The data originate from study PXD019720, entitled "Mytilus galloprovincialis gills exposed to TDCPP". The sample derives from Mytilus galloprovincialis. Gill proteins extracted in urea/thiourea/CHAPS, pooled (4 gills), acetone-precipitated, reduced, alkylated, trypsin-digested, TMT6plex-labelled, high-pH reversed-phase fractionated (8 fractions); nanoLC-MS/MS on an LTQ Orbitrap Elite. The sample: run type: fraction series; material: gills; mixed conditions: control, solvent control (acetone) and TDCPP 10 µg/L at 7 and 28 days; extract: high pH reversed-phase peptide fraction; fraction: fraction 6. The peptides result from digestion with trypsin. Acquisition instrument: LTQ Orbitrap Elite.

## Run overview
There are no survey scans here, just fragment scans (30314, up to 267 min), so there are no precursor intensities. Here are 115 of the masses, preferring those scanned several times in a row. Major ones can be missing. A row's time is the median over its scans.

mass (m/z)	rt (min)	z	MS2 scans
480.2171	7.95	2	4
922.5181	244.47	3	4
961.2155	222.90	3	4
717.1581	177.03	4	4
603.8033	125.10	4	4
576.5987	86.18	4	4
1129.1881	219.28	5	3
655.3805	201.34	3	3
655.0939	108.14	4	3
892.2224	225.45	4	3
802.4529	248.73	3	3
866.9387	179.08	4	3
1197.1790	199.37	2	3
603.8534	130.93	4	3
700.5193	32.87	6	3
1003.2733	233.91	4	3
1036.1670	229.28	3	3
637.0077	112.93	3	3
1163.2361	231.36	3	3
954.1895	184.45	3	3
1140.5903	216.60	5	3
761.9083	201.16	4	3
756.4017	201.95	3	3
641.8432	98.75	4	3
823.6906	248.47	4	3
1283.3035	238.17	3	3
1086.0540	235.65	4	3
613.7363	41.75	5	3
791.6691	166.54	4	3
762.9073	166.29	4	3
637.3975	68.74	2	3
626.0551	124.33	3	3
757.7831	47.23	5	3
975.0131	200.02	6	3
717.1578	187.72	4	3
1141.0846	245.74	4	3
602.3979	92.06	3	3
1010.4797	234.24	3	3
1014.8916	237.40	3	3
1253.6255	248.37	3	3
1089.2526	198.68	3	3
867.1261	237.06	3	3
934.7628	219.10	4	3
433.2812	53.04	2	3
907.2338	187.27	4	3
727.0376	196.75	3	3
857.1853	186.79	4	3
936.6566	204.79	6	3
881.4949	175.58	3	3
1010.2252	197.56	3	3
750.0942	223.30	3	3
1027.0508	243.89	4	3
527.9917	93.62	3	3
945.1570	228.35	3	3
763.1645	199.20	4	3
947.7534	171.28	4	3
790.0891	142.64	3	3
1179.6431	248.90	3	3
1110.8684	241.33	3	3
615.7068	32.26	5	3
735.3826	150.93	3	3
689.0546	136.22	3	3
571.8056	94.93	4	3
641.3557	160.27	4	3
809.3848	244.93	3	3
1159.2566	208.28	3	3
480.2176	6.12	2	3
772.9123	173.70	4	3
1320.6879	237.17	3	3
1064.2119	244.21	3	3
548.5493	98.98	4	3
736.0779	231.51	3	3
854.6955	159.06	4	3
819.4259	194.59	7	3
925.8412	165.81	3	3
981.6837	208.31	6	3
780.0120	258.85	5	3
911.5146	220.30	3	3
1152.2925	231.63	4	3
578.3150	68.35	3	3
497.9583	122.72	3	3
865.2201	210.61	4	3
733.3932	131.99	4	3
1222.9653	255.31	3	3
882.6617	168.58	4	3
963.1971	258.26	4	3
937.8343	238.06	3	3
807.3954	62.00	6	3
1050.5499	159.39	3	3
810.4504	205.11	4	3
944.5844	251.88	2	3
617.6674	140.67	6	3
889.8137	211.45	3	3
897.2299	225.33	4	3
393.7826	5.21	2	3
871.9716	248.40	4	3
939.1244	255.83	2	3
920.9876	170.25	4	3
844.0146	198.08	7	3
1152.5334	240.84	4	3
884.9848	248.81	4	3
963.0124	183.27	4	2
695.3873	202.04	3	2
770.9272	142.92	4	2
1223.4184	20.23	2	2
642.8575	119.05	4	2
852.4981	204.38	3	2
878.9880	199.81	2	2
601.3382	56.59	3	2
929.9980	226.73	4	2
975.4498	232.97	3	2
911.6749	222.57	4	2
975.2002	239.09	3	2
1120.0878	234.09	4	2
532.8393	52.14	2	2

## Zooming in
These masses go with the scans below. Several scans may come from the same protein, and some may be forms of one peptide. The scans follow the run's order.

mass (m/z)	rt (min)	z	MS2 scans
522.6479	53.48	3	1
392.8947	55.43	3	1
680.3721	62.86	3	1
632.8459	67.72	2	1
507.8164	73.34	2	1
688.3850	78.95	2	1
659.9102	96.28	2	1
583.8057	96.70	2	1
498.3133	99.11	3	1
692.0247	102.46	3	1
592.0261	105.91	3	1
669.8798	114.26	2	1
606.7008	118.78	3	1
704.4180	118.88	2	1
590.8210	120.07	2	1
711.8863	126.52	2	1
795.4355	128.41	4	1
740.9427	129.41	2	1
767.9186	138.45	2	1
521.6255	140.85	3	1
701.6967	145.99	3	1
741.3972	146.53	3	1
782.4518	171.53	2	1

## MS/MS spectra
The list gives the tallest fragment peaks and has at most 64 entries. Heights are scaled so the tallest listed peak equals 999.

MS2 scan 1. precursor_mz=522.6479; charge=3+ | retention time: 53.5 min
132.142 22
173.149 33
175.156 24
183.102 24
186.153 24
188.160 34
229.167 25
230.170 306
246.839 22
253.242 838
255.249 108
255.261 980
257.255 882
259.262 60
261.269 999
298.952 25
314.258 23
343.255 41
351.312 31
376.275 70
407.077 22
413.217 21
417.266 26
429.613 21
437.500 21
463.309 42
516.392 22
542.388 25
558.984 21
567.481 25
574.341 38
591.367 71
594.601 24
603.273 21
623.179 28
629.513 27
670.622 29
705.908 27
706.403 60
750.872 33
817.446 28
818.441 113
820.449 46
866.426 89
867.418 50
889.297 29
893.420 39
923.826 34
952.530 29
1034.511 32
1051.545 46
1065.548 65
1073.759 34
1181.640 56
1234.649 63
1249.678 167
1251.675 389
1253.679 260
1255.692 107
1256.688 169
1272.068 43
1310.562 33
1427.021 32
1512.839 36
Ions assigned:
- tag ion, 230.170
- b1, 343.255
- y1, 376.275
- y2, 463.309
- y3-NH3, 574.341
- y3, 591.367
- y5, 866.426
ID: [+229.1629]-LK[+229.1629]C[+57.0215]DQSK[+229.1629]
Match probability: 90%
Source protein: Uncharacterized protein (MGAL_10B054671, A0A8B6E647)

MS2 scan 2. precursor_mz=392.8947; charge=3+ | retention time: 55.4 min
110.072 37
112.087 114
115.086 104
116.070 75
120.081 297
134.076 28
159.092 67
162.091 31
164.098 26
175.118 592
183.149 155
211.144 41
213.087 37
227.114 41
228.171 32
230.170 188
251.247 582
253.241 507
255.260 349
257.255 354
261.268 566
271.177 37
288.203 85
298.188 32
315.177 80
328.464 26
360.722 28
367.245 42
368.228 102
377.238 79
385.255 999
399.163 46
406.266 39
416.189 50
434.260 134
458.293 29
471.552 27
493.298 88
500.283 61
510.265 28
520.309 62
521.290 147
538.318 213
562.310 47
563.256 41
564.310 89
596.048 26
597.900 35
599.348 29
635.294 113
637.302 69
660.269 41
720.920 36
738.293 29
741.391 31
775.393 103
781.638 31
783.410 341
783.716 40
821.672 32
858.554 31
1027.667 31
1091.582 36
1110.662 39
Ions assigned:
- immonium R-NH3, 112.087
- immonium F, 120.081
- y1, 175.118
- tag ion, 230.170
- y2-NH3, 271.177
- y2, 288.203
- y3-H2O, 367.245
- y3-NH3, 368.228
- b1, 377.238
- y3, 385.255
- a2, 406.266
- internal GSRD, 416.189
- b2, 434.260
- a3, 493.298
- y4, 500.283
- b3, 521.290
- b5-NH3, 775.393
- y7-NH3, 783.410
ID: [+229.1629]-FGSRDPIR
Match probability: 99%
Source protein: Alpha-1,4 glucan phosphorylase (MGAL_10B047227, A0A8B6CW94)

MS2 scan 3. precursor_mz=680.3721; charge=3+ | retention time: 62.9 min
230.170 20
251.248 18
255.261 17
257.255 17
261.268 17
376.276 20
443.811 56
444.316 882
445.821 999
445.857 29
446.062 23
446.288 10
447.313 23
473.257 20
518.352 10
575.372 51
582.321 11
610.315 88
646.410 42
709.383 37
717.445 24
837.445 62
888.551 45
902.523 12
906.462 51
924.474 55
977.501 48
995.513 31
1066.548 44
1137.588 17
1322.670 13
Ions assigned:
- tag ion, 230.170
- y1, 376.276
- y2, 447.313
- b2, 473.257
- y3, 518.352
- y4, 575.372
- a3, 582.321
- b3, 610.315
- y5, 646.410
- b4, 709.383
- y6, 717.445
- b5, 837.445
- y8, 902.523
- b6-H2O, 906.462
- b6, 924.474
- b7-H2O, 977.501
- b7, 995.513
- b8, 1066.548
- b9, 1137.588
- b11, 1322.670
ID: [+229.1629]-NEHVQSAAANAAAGAAK[+229.1629]
Match probability: 99%
Source protein: Secretory carrier-associated membrane protein (MGAL_10B060579, A0A8B6C9U9)

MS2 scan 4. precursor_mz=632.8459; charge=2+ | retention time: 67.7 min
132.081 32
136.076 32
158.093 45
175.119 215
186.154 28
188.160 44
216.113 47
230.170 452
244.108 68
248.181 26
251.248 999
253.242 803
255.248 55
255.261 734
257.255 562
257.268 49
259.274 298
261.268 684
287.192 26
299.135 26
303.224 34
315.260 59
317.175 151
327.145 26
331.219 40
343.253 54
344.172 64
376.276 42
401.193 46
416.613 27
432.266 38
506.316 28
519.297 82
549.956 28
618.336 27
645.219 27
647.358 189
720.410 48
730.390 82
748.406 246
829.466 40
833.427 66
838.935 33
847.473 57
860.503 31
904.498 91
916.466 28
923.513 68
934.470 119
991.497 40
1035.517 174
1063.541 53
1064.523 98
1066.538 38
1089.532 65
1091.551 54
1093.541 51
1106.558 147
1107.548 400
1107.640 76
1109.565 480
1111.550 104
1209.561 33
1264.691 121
Ions assigned:
- y1-NH3, 158.093
- y1, 175.119
- tag ion, 230.170
- a1, 303.224
- b1, 331.219
- y2-NH3, 344.172
- y3-NH3, 401.193
- b2, 432.266
- b3, 519.297
- y5, 618.336
- b4, 647.358
- a5, 720.410
- b5-H2O, 730.390
- b5, 748.406
- b6-H2O, 829.466
- y7, 833.427
- b6, 847.473
- b7, 904.498
- y8-H2O, 916.466
- y8, 934.470
- parent, 1264.691
ID: [+229.1629]-TTSQTVGWR
Match probability: 99%
Source protein: Uncharacterized protein (MGAL_10B086797, A0A8B6HI30)

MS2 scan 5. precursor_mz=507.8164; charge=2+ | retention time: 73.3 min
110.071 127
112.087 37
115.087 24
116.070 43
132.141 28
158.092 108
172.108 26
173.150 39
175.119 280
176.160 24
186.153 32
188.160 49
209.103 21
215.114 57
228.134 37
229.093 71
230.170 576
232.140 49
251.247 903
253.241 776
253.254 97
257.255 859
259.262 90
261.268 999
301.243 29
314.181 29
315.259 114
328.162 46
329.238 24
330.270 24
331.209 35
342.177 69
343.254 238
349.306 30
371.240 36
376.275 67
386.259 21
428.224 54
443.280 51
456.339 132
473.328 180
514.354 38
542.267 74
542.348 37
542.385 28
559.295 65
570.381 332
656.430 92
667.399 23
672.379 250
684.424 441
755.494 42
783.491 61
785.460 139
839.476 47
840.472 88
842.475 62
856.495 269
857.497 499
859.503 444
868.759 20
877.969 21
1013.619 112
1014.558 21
Ions assigned:
- immonium R-NH3, 112.087
- y1-NH3, 158.092
- y1, 175.119
- y2-NH3, 215.114
- tag ion, 230.170
- y2, 232.140
- y3-NH3, 314.181
- a1, 315.259
- internal NNV, 328.162
- y3, 331.209
- internal INN, 342.177
- b1, 343.254
- y4-NH3, 428.224
- b2, 456.339
- y5-NH3, 542.267
- a3, 542.385
- y5, 559.295
- b3, 570.381
- a4, 656.430
- b4-NH3, 667.399
- y6, 672.379
- b4, 684.424
- a5, 755.494
- b5, 783.491
ID: [+229.1629]-LINNVGR
Match probability: 90%
Source protein: Alpha-1,4 glucan phosphorylase (MGAL_10B047227, A0A8B6CW94)

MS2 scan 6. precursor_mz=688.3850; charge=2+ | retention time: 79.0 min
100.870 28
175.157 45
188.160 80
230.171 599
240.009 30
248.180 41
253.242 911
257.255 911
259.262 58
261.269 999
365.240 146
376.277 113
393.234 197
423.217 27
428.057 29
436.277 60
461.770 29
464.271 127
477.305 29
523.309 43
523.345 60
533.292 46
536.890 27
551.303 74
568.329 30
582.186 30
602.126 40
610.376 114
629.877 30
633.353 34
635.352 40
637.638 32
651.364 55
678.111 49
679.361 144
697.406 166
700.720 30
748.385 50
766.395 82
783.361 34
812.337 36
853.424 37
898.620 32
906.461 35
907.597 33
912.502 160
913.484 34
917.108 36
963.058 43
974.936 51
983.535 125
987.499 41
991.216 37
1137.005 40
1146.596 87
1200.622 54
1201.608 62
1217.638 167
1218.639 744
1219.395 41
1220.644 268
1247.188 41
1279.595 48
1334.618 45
Ions assigned:
- tag ion, 230.171
- a1, 365.240
- y1, 376.277
- b1, 393.234
- a2, 436.277
- b2, 464.271
- a3, 523.309
- y2, 523.345
- b3-H2O, 533.292
- b3, 551.303
- y3, 610.376
- a4, 651.364
- b4, 679.361
- y4, 697.406
- b5-H2O, 748.385
- b5, 766.395
- b6, 853.424
- y6, 912.502
- y7, 983.535
ID: [+229.1629]-YASQSSFK[+229.1629]
Match probability: 99%
Source protein: Uncharacterized protein (MGAL_10B054671, A0A8B6E647)

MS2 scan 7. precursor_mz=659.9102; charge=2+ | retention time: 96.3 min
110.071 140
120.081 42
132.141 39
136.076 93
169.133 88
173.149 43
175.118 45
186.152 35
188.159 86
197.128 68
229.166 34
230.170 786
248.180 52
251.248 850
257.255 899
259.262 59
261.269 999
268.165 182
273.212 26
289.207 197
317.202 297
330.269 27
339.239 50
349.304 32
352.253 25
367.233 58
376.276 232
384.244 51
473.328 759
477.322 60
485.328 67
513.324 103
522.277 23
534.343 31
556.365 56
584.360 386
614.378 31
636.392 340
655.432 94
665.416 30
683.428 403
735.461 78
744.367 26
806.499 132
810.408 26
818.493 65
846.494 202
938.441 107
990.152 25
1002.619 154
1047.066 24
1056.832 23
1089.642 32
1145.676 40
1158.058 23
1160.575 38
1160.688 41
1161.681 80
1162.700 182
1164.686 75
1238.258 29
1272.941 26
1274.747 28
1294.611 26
Ions assigned:
- immonium Y, 136.076
- tag ion, 230.170
- internal PVA, 268.165
- a1, 289.207
- b1, 317.202
- internal PVAV, 367.233
- y1, 376.276
- y2, 473.328
- a3, 485.328
- b3, 513.324
- a4, 556.365
- b4, 584.360
- y3, 636.392
- a5, 655.432
- b5-H2O, 665.416
- b5, 683.428
- y4, 735.461
- y5, 806.499
- a6, 818.493
- b6, 846.494
- y7, 1002.619
ID: [+229.1629]-SPVAVYPK[+229.1629]
Match probability: 99%
Source protein: acid phosphatase (MGAL_10B082064, A0A8B6FCM2)

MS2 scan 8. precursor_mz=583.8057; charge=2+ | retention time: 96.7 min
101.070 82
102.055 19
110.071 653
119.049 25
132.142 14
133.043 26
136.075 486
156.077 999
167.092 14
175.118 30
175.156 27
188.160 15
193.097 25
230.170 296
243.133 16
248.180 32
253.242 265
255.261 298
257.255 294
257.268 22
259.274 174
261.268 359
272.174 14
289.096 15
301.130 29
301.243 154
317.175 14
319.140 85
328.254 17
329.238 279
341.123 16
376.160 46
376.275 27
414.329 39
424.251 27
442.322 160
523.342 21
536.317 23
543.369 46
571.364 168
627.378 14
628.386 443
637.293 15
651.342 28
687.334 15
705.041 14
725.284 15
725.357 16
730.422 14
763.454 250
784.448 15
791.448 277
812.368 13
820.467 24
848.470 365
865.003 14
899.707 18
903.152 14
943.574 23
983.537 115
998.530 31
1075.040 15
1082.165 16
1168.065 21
Ions assigned:
- immonium E, 102.055
- immonium H, 110.071
- immonium Y, 136.075
- y1, 156.077
- tag ion, 230.170
- internal IE, 243.133
- y2-H2O, 301.130
- a1, 301.243
- y2, 319.140
- b1, 329.238
- y3, 376.160
- a2, 414.329
- b2, 442.322
- a3, 543.369
- b3, 571.364
- b4, 628.386
- y6, 725.284
- a5, 763.454
- b5, 791.448
- b6, 848.470
ID: [+229.1629]-VIEGYGYH
Match probability: 99%
Source protein: Large ribosomal subunit protein uL13 (MGAL_10B071448, A0A8B6G7J5)

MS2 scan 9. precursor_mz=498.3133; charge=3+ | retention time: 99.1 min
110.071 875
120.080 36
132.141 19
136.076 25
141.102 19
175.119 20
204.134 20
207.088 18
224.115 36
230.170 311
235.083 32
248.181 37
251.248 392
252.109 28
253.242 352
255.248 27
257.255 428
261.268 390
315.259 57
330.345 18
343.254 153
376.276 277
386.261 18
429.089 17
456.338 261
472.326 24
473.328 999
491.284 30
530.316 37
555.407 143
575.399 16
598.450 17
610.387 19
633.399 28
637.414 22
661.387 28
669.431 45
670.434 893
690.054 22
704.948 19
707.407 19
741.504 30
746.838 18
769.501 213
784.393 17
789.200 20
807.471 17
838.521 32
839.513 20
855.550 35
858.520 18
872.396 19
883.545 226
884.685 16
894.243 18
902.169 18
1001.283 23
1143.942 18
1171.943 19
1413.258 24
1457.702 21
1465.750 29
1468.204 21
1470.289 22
Ions assigned:
- immonium H, 110.071
- internal NH-CO, 224.115
- tag ion, 230.170
- internal NH, 252.109
- a1, 315.259
- b1, 343.254
- y1, 376.276
- b2, 456.338
- y2, 473.328
- b3, 555.407
- y3, 610.387
- b4, 670.434
- y4-NH3, 707.407
- a5, 741.504
- b5, 769.501
- a6, 855.550
- b6, 883.545
ID: [+229.1629]-LLVDVNHPK[+229.1629]
Match probability: 99%
Source protein: DNA-directed RNA polymerase subunit (MGAL_10B044022, A0A8B6E6U3)

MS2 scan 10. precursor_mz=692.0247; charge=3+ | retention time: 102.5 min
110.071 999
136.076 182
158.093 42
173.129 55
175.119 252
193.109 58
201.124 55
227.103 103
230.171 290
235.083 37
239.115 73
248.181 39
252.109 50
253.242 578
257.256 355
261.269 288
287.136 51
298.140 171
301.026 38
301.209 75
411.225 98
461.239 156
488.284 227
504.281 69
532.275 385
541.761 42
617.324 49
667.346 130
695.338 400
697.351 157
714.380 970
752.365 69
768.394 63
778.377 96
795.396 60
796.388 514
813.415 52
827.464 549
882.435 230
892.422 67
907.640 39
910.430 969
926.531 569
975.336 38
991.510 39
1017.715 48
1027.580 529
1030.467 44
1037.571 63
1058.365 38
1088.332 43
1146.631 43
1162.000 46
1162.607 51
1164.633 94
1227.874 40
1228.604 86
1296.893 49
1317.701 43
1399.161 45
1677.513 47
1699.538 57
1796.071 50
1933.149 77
Ions assigned:
- immonium H, 110.071
- immonium Y, 136.076
- y1-NH3, 158.093
- internal TV-CO, 173.129
- y1, 175.119
- internal TV, 201.124
- internal PE, 227.103
- tag ion, 230.171
- internal HT, 239.115
- internal NH, 252.109
- y2-NH3, 287.136
- internal PEA, 298.140
- b1, 301.209
- internal LPEA, 411.225
- b2, 461.239
- y4, 488.284
- a3, 504.281
- b3, 532.275
- y5, 617.324
- a4, 667.346
- b4, 695.338
- y6-NH3, 697.351
- y6, 714.380
- a5, 768.394
- b5-H2O, 778.377
- b5, 796.388
- y7, 827.464
- a6, 882.435
- b6-H2O, 892.422
- b6, 910.430
- y8, 926.531
- y9, 1027.580
- b7-NH3, 1030.467
- y10-H2O, 1146.631
- y10, 1164.633
ID: [+229.1629]-AC[+57.0215]AYTNHTVLPEALER
Match probability: 99%
Source protein: Alpha-1,4 glucan phosphorylase (MGAL_10B047227, A0A8B6CW94)

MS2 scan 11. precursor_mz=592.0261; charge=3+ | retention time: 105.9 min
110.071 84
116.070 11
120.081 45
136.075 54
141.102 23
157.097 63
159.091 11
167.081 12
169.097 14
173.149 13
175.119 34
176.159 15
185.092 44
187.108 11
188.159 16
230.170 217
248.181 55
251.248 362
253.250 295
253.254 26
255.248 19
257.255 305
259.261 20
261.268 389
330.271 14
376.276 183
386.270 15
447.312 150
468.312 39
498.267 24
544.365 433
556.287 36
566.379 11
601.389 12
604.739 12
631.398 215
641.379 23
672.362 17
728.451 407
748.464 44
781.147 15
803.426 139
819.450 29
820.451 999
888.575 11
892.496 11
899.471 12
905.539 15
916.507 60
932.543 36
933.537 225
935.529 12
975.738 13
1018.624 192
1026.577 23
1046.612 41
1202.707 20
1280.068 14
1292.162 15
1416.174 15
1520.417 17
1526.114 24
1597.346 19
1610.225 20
Ions assigned:
- immonium Y, 136.075
- internal PA-CO, 141.102
- internal PS-CO, 157.097
- internal PS-H2O, 167.081
- internal PA, 169.097
- internal PS, 185.092
- tag ion, 230.170
- y1, 376.276
- b1, 386.270
- y2, 447.312
- b2-NH3, 468.312
- y3, 544.365
- y4, 631.398
- y5, 728.451
- b5-NH3, 803.426
- b5, 820.451
- a6, 905.539
- b6-NH3, 916.507
- b6, 933.537
- a7, 1018.624
- b7, 1046.612
ID: [+229.1629]-RVYGDIIPSPAK[+229.1629]
Match probability: 99%
Source protein: Succinate-semialdehyde dehydrogenase, mitochondrial (MGAL_10B073320, A0A8B6EGF6)

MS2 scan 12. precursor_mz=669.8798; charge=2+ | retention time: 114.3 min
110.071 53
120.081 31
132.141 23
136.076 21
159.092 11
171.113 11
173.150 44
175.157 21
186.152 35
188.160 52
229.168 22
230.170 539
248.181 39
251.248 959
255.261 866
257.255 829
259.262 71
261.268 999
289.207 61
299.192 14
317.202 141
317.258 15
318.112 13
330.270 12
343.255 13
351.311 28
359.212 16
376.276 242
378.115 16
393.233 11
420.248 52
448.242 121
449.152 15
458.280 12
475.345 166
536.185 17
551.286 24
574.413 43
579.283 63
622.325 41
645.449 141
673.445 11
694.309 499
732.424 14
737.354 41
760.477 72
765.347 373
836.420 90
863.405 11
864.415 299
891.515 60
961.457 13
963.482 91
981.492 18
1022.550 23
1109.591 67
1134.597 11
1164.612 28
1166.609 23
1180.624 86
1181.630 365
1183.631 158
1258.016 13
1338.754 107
Ions assigned:
- tag ion, 230.170
- a1, 289.207
- b1, 317.202
- internal MDA, 318.112
- y1, 376.276
- internal MMD, 378.115
- a2, 420.248
- b2, 448.242
- internal MMDA, 449.152
- y2, 475.345
- a3, 551.286
- y3, 574.413
- b3, 579.283
- y4, 645.449
- b4, 694.309
- a5, 737.354
- y5, 760.477
- b5, 765.347
- a6, 836.420
- b6, 864.415
- y6, 891.515
- b7, 963.482
- y7, 1022.550
- parent, 1338.754
ID: [+229.1629]-SMMDAVVK[+229.1629]
Match probability: 99%
Source protein: Phosphoglycerate kinase (MGAL_10B030257, A0A8B6G107)

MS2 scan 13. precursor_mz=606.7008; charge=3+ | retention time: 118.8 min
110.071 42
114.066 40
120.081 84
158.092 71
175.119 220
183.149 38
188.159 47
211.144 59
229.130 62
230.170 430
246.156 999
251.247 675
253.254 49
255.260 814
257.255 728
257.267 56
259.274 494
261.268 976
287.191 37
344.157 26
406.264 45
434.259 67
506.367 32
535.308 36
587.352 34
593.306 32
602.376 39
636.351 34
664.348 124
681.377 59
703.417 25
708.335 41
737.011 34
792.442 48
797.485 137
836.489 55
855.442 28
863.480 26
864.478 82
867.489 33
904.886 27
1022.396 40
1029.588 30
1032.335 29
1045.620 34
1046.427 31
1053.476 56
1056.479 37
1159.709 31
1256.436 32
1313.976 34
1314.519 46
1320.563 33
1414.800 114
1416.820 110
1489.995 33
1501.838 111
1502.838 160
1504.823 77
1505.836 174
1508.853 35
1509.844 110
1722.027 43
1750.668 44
Ions assigned:
- immonium F, 120.081
- y1-NH3, 158.092
- y1, 175.119
- y2-NH3, 229.130
- tag ion, 230.170
- y2, 246.156
- b1, 287.191
- y3-NH3, 344.157
- a2, 406.264
- b2, 434.259
- b3, 535.308
- y5, 587.352
- a4, 636.351
- b4, 664.348
- y7, 797.485
ID: [+229.1629]-GFTEK[+229.1629]PIIIDAR
Match probability: 99%
Source protein: Large ribosomal subunit protein uL13 (MGAL_10B071448, A0A8B6G7J5)

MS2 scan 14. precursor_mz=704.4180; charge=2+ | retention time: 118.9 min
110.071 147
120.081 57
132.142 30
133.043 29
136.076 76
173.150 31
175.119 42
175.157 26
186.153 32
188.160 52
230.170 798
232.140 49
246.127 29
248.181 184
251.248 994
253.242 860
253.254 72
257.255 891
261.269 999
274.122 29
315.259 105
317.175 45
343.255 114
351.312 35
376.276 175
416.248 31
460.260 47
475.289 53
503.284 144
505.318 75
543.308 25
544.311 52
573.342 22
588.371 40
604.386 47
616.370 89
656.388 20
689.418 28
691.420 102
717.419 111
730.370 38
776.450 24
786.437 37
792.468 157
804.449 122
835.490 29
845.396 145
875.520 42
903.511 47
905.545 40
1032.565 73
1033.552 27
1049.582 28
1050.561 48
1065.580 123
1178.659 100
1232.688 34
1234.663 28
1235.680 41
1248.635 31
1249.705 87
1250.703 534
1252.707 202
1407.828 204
Ions assigned:
- immonium C(cam), 133.043
- tag ion, 230.170
- a1, 315.259
- b1, 343.255
- y1, 376.276
- a2, 475.289
- b2, 503.284
- y2, 505.318
- a3, 588.371
- y3, 604.386
- b3, 616.370
- a4, 689.418
- y4, 691.420
- b4, 717.419
- a5, 776.450
- b5-H2O, 786.437
- y5, 792.468
- b5, 804.449
- a6, 875.520
- b6, 903.511
- y6, 905.545
- b7, 1032.565
- y7, 1065.580
- parent, 1407.828
ID: [+229.1629]-LC[+57.0215]LTSVEK[+229.1629]
Match probability: 99%
Source protein: Novel STAND NTPase 3 domain-containing protein (MGAL_10B013052, A0A8B6FIJ2)

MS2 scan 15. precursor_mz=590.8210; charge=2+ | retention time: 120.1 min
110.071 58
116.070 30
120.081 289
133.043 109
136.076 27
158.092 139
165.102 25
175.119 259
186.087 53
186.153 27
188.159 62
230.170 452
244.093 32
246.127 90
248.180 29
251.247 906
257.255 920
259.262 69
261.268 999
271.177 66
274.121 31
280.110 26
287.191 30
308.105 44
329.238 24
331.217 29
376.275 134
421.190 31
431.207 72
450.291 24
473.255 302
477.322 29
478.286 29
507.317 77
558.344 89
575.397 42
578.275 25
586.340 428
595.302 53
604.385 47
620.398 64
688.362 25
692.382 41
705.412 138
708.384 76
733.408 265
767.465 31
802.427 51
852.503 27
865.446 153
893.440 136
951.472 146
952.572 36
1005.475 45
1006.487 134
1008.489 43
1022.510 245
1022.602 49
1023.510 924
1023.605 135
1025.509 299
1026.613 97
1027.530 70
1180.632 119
Ions assigned:
- immonium F, 120.081
- immonium C(cam), 133.043
- y1-NH3, 158.092
- y1, 175.119
- tag ion, 230.170
- y2-NH3, 271.177
- b1, 287.191
- internal LFC[+57.0215], 421.190
- y3-NH3, 431.207
- b3, 473.255
- a4, 558.344
- y4-NH3, 578.275
- b4, 586.340
- y4, 595.302
- a5, 705.412
- y5, 708.384
- b5, 733.408
- a6, 865.446
- b6, 893.440
- parent, 1180.632
ID: [+229.1629]-GGELFC[+57.0215]LR
Match probability: 99%
Source protein: E3 ubiquitin-protein ligase HERC4 (MGAL_10B003710, A0A8B6ERU6)

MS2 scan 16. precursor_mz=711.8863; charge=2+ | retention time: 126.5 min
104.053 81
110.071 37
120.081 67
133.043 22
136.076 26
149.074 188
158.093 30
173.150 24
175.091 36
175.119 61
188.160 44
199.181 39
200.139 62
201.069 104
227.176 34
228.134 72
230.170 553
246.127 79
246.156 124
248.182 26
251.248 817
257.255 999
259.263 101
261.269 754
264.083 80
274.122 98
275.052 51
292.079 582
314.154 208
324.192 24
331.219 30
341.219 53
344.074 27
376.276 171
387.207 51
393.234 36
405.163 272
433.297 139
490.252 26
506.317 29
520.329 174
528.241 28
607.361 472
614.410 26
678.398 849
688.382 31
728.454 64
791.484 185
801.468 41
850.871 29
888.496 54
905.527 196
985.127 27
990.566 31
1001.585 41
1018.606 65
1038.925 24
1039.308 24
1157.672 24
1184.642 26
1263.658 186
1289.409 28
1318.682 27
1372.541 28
Ions assigned:
- immonium M, 104.053
- immonium C(cam), 133.043
- tag ion, 230.170
- a2, 264.083
- b2, 292.079
- internal LLN, 341.219
- y1, 376.276
- internal C[+57.0215]LL, 387.207
- b3, 405.163
- y2, 433.297
- y3, 520.329
- y4, 607.361
- y5, 678.398
- y6, 791.484
- y7-NH3, 888.496
- y7, 905.527
- y8-NH3, 1001.585
- y8, 1018.606
ID: MC[+57.0215]LLNIASSGK[+229.1629]
Match probability: 99%
Source protein: Alpha-1,4 glucan phosphorylase (MGAL_10B047227, A0A8B6CW94)

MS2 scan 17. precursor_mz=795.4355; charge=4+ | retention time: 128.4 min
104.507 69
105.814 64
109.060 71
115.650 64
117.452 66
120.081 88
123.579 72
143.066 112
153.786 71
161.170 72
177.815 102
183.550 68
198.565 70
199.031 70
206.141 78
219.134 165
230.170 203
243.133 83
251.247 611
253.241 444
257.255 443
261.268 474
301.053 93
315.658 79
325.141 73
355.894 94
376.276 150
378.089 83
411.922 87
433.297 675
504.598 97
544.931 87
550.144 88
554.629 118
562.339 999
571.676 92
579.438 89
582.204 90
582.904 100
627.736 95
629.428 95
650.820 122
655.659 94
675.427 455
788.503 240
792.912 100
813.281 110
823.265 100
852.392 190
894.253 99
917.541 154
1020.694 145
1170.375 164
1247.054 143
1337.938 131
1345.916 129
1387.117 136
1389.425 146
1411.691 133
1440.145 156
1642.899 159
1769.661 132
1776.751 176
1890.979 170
Ions assigned:
- tag ion, 230.170
- y1, 376.276
- y2, 433.297
- y3, 562.339
- y4, 675.427
- y5, 788.503
- b5, 852.392
- y6, 917.541
ID: [+229.1629]-YNTEDK[+229.1629]VSHVSTGGGASLELLEGK[+229.1629]
Match probability: 90%
Source protein: Phosphoglycerate kinase (MGAL_10B030257, A0A8B6G107)

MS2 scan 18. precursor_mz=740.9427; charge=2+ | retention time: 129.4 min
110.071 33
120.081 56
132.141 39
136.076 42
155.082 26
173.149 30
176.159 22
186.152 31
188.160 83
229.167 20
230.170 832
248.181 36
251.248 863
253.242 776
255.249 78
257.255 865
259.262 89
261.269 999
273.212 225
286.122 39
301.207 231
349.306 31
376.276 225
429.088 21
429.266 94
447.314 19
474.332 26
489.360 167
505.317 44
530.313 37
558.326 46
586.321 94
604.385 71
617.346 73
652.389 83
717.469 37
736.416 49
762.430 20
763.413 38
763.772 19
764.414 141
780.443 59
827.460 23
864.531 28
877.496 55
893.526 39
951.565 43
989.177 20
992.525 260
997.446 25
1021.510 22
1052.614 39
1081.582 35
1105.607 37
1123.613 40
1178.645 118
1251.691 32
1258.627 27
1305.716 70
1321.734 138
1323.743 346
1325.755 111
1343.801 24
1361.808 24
Ions assigned:
- immonium F, 120.081
- tag ion, 230.170
- a1, 273.212
- b1, 301.207
- y1, 376.276
- b2, 429.266
- y2, 489.360
- b3, 530.313
- y3, 604.385
- b4, 617.346
- y4, 717.469
- a5, 736.416
- b5, 764.414
- y5, 864.531
- b6, 877.496
- y6, 951.565
- b7, 992.525
- y7, 1052.614
- b8, 1105.607
ID: [+229.1629]-AQTSFIDLK[+229.1629]
Match probability: 99%
Source protein: ATP-dependent RNA helicase DDX1 (MGAL_10B094337, A0A8B6GJL8)

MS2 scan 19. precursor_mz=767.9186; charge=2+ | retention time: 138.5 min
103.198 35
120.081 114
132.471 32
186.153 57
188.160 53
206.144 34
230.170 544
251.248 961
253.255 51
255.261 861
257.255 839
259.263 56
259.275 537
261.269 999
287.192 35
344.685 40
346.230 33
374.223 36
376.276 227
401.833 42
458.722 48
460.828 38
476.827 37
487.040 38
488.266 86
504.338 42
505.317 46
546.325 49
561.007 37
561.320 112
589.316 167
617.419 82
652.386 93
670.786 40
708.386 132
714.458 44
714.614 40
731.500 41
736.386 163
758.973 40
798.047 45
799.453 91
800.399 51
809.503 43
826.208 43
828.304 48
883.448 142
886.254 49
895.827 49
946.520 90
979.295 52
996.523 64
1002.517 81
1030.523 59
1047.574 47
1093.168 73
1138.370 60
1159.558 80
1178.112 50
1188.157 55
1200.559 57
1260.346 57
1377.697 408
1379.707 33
Ions assigned:
- immonium F, 120.081
- tag ion, 230.170
- b1, 287.192
- a2, 346.230
- b2, 374.223
- y1, 376.276
- b3, 488.266
- y2, 505.317
- a4, 561.320
- b4, 589.316
- y3, 652.386
- a5, 708.386
- b5, 736.386
- y4, 799.453
- b6, 883.448
- y5, 946.520
- a7, 1002.517
- b7, 1030.523
- y6, 1047.574
- b8, 1159.558
ID: [+229.1629]-GSNTFFFEK[+229.1629]
Match probability: 99%
Source protein: Methyltransferase FkbM domain-containing protein (MGAL_10B003049, A0A8B6GH22)

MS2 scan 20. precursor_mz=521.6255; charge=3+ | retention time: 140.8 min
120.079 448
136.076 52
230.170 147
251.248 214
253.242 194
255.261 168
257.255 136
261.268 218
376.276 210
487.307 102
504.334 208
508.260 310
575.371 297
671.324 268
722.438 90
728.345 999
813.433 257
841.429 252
Ions assigned:
- immonium F, 120.079
- immonium Y, 136.076
- tag ion, 230.170
- y1, 376.276
- y2-NH3, 487.307
- y2, 504.334
- b2, 508.260
- y3, 575.371
- b3, 671.324
- y4, 722.438
- b4, 728.345
- a5, 813.433
- b5, 841.429
ID: [+229.1629]-YDYGIFAQK[+229.1629]
Match probability: 99%
Source protein: Alpha-1,4 glucan phosphorylase (MGAL_10B047227, A0A8B6CW94)

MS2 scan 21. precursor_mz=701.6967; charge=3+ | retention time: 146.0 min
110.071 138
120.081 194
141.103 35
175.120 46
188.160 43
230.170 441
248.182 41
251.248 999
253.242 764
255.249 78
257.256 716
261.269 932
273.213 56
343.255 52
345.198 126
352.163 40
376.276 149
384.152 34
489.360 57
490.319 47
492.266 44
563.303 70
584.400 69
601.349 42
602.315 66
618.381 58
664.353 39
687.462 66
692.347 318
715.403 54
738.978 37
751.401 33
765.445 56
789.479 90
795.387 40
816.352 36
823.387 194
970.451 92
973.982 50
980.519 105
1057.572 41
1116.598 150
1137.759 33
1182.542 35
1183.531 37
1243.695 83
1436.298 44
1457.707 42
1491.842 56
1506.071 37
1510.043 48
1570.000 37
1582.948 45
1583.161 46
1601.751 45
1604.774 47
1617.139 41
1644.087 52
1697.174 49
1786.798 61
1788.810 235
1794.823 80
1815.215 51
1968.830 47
Ions assigned:
- immonium F, 120.081
- tag ion, 230.170
- b1, 345.198
- y1, 376.276
- y2, 490.319
- b2, 492.266
- b3, 563.303
- y3-NH3, 601.349
- y3, 618.381
- a4, 664.353
- b4, 692.347
- y4, 765.445
- a5, 795.387
- b5, 823.387
- b6, 970.451
- y7-NH3, 1116.598
- b8, 1182.542
ID: [+229.1629]-DFAEMFPDRFQNK[+229.1629]
Match probability: 99%
Source protein: Alpha-1,4 glucan phosphorylase (MGAL_10B047227, A0A8B6CW94)

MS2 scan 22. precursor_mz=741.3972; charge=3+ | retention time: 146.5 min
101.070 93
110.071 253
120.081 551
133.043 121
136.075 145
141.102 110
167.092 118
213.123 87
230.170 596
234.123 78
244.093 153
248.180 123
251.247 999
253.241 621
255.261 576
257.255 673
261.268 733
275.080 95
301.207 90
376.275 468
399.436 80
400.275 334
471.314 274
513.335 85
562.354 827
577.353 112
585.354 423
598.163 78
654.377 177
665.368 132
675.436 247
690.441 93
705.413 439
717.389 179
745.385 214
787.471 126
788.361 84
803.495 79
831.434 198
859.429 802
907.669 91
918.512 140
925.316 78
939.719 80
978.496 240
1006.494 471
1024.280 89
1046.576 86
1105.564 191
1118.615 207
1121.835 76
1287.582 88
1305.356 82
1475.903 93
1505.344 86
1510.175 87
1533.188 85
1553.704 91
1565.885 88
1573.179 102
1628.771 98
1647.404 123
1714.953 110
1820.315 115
Ions assigned:
- immonium Q, 101.070
- immonium F, 120.081
- immonium C(cam), 133.043
- tag ion, 230.170
- b1, 301.207
- y1, 376.275
- b2, 400.275
- b3, 471.314
- y2, 562.354
- b4, 585.354
- y3, 675.436
- a5, 717.389
- b5, 745.385
- y4, 803.495
- a6, 831.434
- b6, 859.429
- a7, 978.496
- b7, 1006.494
- y6, 1046.576
- b8, 1105.564
ID: [+229.1629]-AVANC[+57.0215]NFVAQDQIWK[+229.1629]
Match probability: 99%
Source protein: Uncharacterized protein (MGAL_10B086797, A0A8B6HI30)

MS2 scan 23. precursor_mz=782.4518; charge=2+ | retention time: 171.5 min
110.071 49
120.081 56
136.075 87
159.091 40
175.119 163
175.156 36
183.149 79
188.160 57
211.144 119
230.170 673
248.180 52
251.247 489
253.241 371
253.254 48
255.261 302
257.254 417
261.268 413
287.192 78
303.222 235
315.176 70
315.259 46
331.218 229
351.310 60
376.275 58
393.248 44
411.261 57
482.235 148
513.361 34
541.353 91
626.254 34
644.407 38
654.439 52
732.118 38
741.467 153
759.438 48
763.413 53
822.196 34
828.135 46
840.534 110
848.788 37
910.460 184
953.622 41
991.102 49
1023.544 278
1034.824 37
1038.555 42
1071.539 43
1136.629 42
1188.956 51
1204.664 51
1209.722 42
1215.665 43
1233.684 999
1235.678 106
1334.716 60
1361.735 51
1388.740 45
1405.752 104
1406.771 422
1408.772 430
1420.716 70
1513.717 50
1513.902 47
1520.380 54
Ions assigned:
- immonium Y, 136.075
- y1, 175.119
- tag ion, 230.170
- a1, 303.222
- b1, 331.218
- internal PLLS, 411.261
- y4, 482.235
- a3, 513.361
- b3, 541.353
- b4, 654.439
- b5, 741.467
- b6, 840.534
- y8, 910.460
- b7, 953.622
- y9, 1023.544
- y10, 1136.629
- y11-H2O, 1215.665
- y11, 1233.684
ID: [+229.1629]-TPLLSVLESGYR
Match probability: 99%
Source protein: dolichyl-diphosphooligosaccharide--protein glycotransferase (MGAL_10B040928, A0A8B6GD52)

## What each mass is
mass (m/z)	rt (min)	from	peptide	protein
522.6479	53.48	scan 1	[+229.1629]-LK[+229.1629]C[+57.0215]DQSK[+229.1629]	Uncharacterized protein (A0A8B6E647)
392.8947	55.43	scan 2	[+229.1629]-FGSRDPIR	Alpha-1,4 glucan phosphorylase (A0A8B6CW94)
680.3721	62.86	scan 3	[+229.1629]-NEHVQSAAANAAAGAAK[+229.1629]	Secretory carrier-associated membrane protein (A0A8B6C9U9)
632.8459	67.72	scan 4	[+229.1629]-TTSQTVGWR	Uncharacterized protein (A0A8B6HI30)
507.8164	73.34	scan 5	[+229.1629]-LINNVGR	Alpha-1,4 glucan phosphorylase (A0A8B6CW94)
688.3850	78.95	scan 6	[+229.1629]-YASQSSFK[+229.1629]	Uncharacterized protein (A0A8B6E647)
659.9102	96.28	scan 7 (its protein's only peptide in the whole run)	[+229.1629]-SPVAVYPK[+229.1629]	acid phosphatase (A0A8B6FCM2) (rests on one peptide)
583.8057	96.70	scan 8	[+229.1629]-VIEGYGYH	Large ribosomal subunit protein uL13 (A0A8B6G7J5)
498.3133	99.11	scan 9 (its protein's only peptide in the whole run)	[+229.1629]-LLVDVNHPK[+229.1629]	DNA-directed RNA polymerase subunit (A0A8B6E6U3) (rests on one peptide)
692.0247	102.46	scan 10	[+229.1629]-AC[+57.0215]AYTNHTVLPEALER	Alpha-1,4 glucan phosphorylase (A0A8B6CW94)
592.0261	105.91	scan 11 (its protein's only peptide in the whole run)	[+229.1629]-RVYGDIIPSPAK[+229.1629]	Succinate-semialdehyde dehydrogenase, mitochondrial (A0A8B6EGF6) (rests on one peptide)
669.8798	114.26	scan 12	[+229.1629]-SMMDAVVK[+229.1629]	Phosphoglycerate kinase (A0A8B6G107)
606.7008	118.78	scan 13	[+229.1629]-GFTEK[+229.1629]PIIIDAR	Large ribosomal subunit protein uL13 (A0A8B6G7J5)
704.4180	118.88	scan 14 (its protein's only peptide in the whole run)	[+229.1629]-LC[+57.0215]LTSVEK[+229.1629]	Novel STAND NTPase 3 domain-containing protein (A0A8B6FIJ2) (rests on one peptide)
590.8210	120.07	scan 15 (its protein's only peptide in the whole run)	[+229.1629]-GGELFC[+57.0215]LR	E3 ubiquitin-protein ligase HERC4 (A0A8B6ERU6) (rests on one peptide)
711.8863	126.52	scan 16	MC[+57.0215]LLNIASSGK[+229.1629]	Alpha-1,4 glucan phosphorylase (A0A8B6CW94)
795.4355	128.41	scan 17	[+229.1629]-YNTEDK[+229.1629]VSHVSTGGGASLELLEGK[+229.1629]	Phosphoglycerate kinase (A0A8B6G107)
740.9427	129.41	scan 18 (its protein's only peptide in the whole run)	[+229.1629]-AQTSFIDLK[+229.1629]	ATP-dependent RNA helicase DDX1 (A0A8B6GJL8) (rests on one peptide)
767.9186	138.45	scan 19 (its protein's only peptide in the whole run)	[+229.1629]-GSNTFFFEK[+229.1629]	Methyltransferase FkbM domain-containing protein (A0A8B6GH22) (rests on one peptide)
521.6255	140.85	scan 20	[+229.1629]-YDYGIFAQK[+229.1629]	Alpha-1,4 glucan phosphorylase (A0A8B6CW94)
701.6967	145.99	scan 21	[+229.1629]-DFAEMFPDRFQNK[+229.1629]	Alpha-1,4 glucan phosphorylase (A0A8B6CW94)
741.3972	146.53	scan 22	[+229.1629]-AVANC[+57.0215]NFVAQDQIWK[+229.1629]	Uncharacterized protein (A0A8B6HI30)
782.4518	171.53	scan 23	[+229.1629]-TPLLSVLESGYR	dolichyl-diphosphooligosaccharide--protein glycotransferase (A0A8B6GD52)

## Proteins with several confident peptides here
- Scans 1 and 6: 2 peptides of Uncharacterized protein (MGAL_10B054671, A0A8B6E647). These scans cover residues 513-520 and 1016-1022 of its 2322 residues.
- Scans 2, 5, 10, 16, 20 and 21: 6 peptides of Alpha-1,4 glucan phosphorylase (MGAL_10B047227, A0A8B6CW94). These scans cover residues 163-171, 318-325, 373-388, 472-484, 624-630 and 802-812 of its 855 residues.
- Scans 4 and 22: 2 peptides of Uncharacterized protein (MGAL_10B086797, A0A8B6HI30). These scans cover residues 15-29 and 97-105 of its 138 residues.
- Scans 8 and 13: 2 peptides of Large ribosomal subunit protein uL13 (MGAL_10B071448, A0A8B6G7J5). These scans cover residues 2-13 and 196-203 of its 203 residues.
- Scans 12 and 17: 2 peptides of Phosphoglycerate kinase (MGAL_10B030257, A0A8B6G107). These scans cover residues 318-325 and 347-370 of its 381 residues.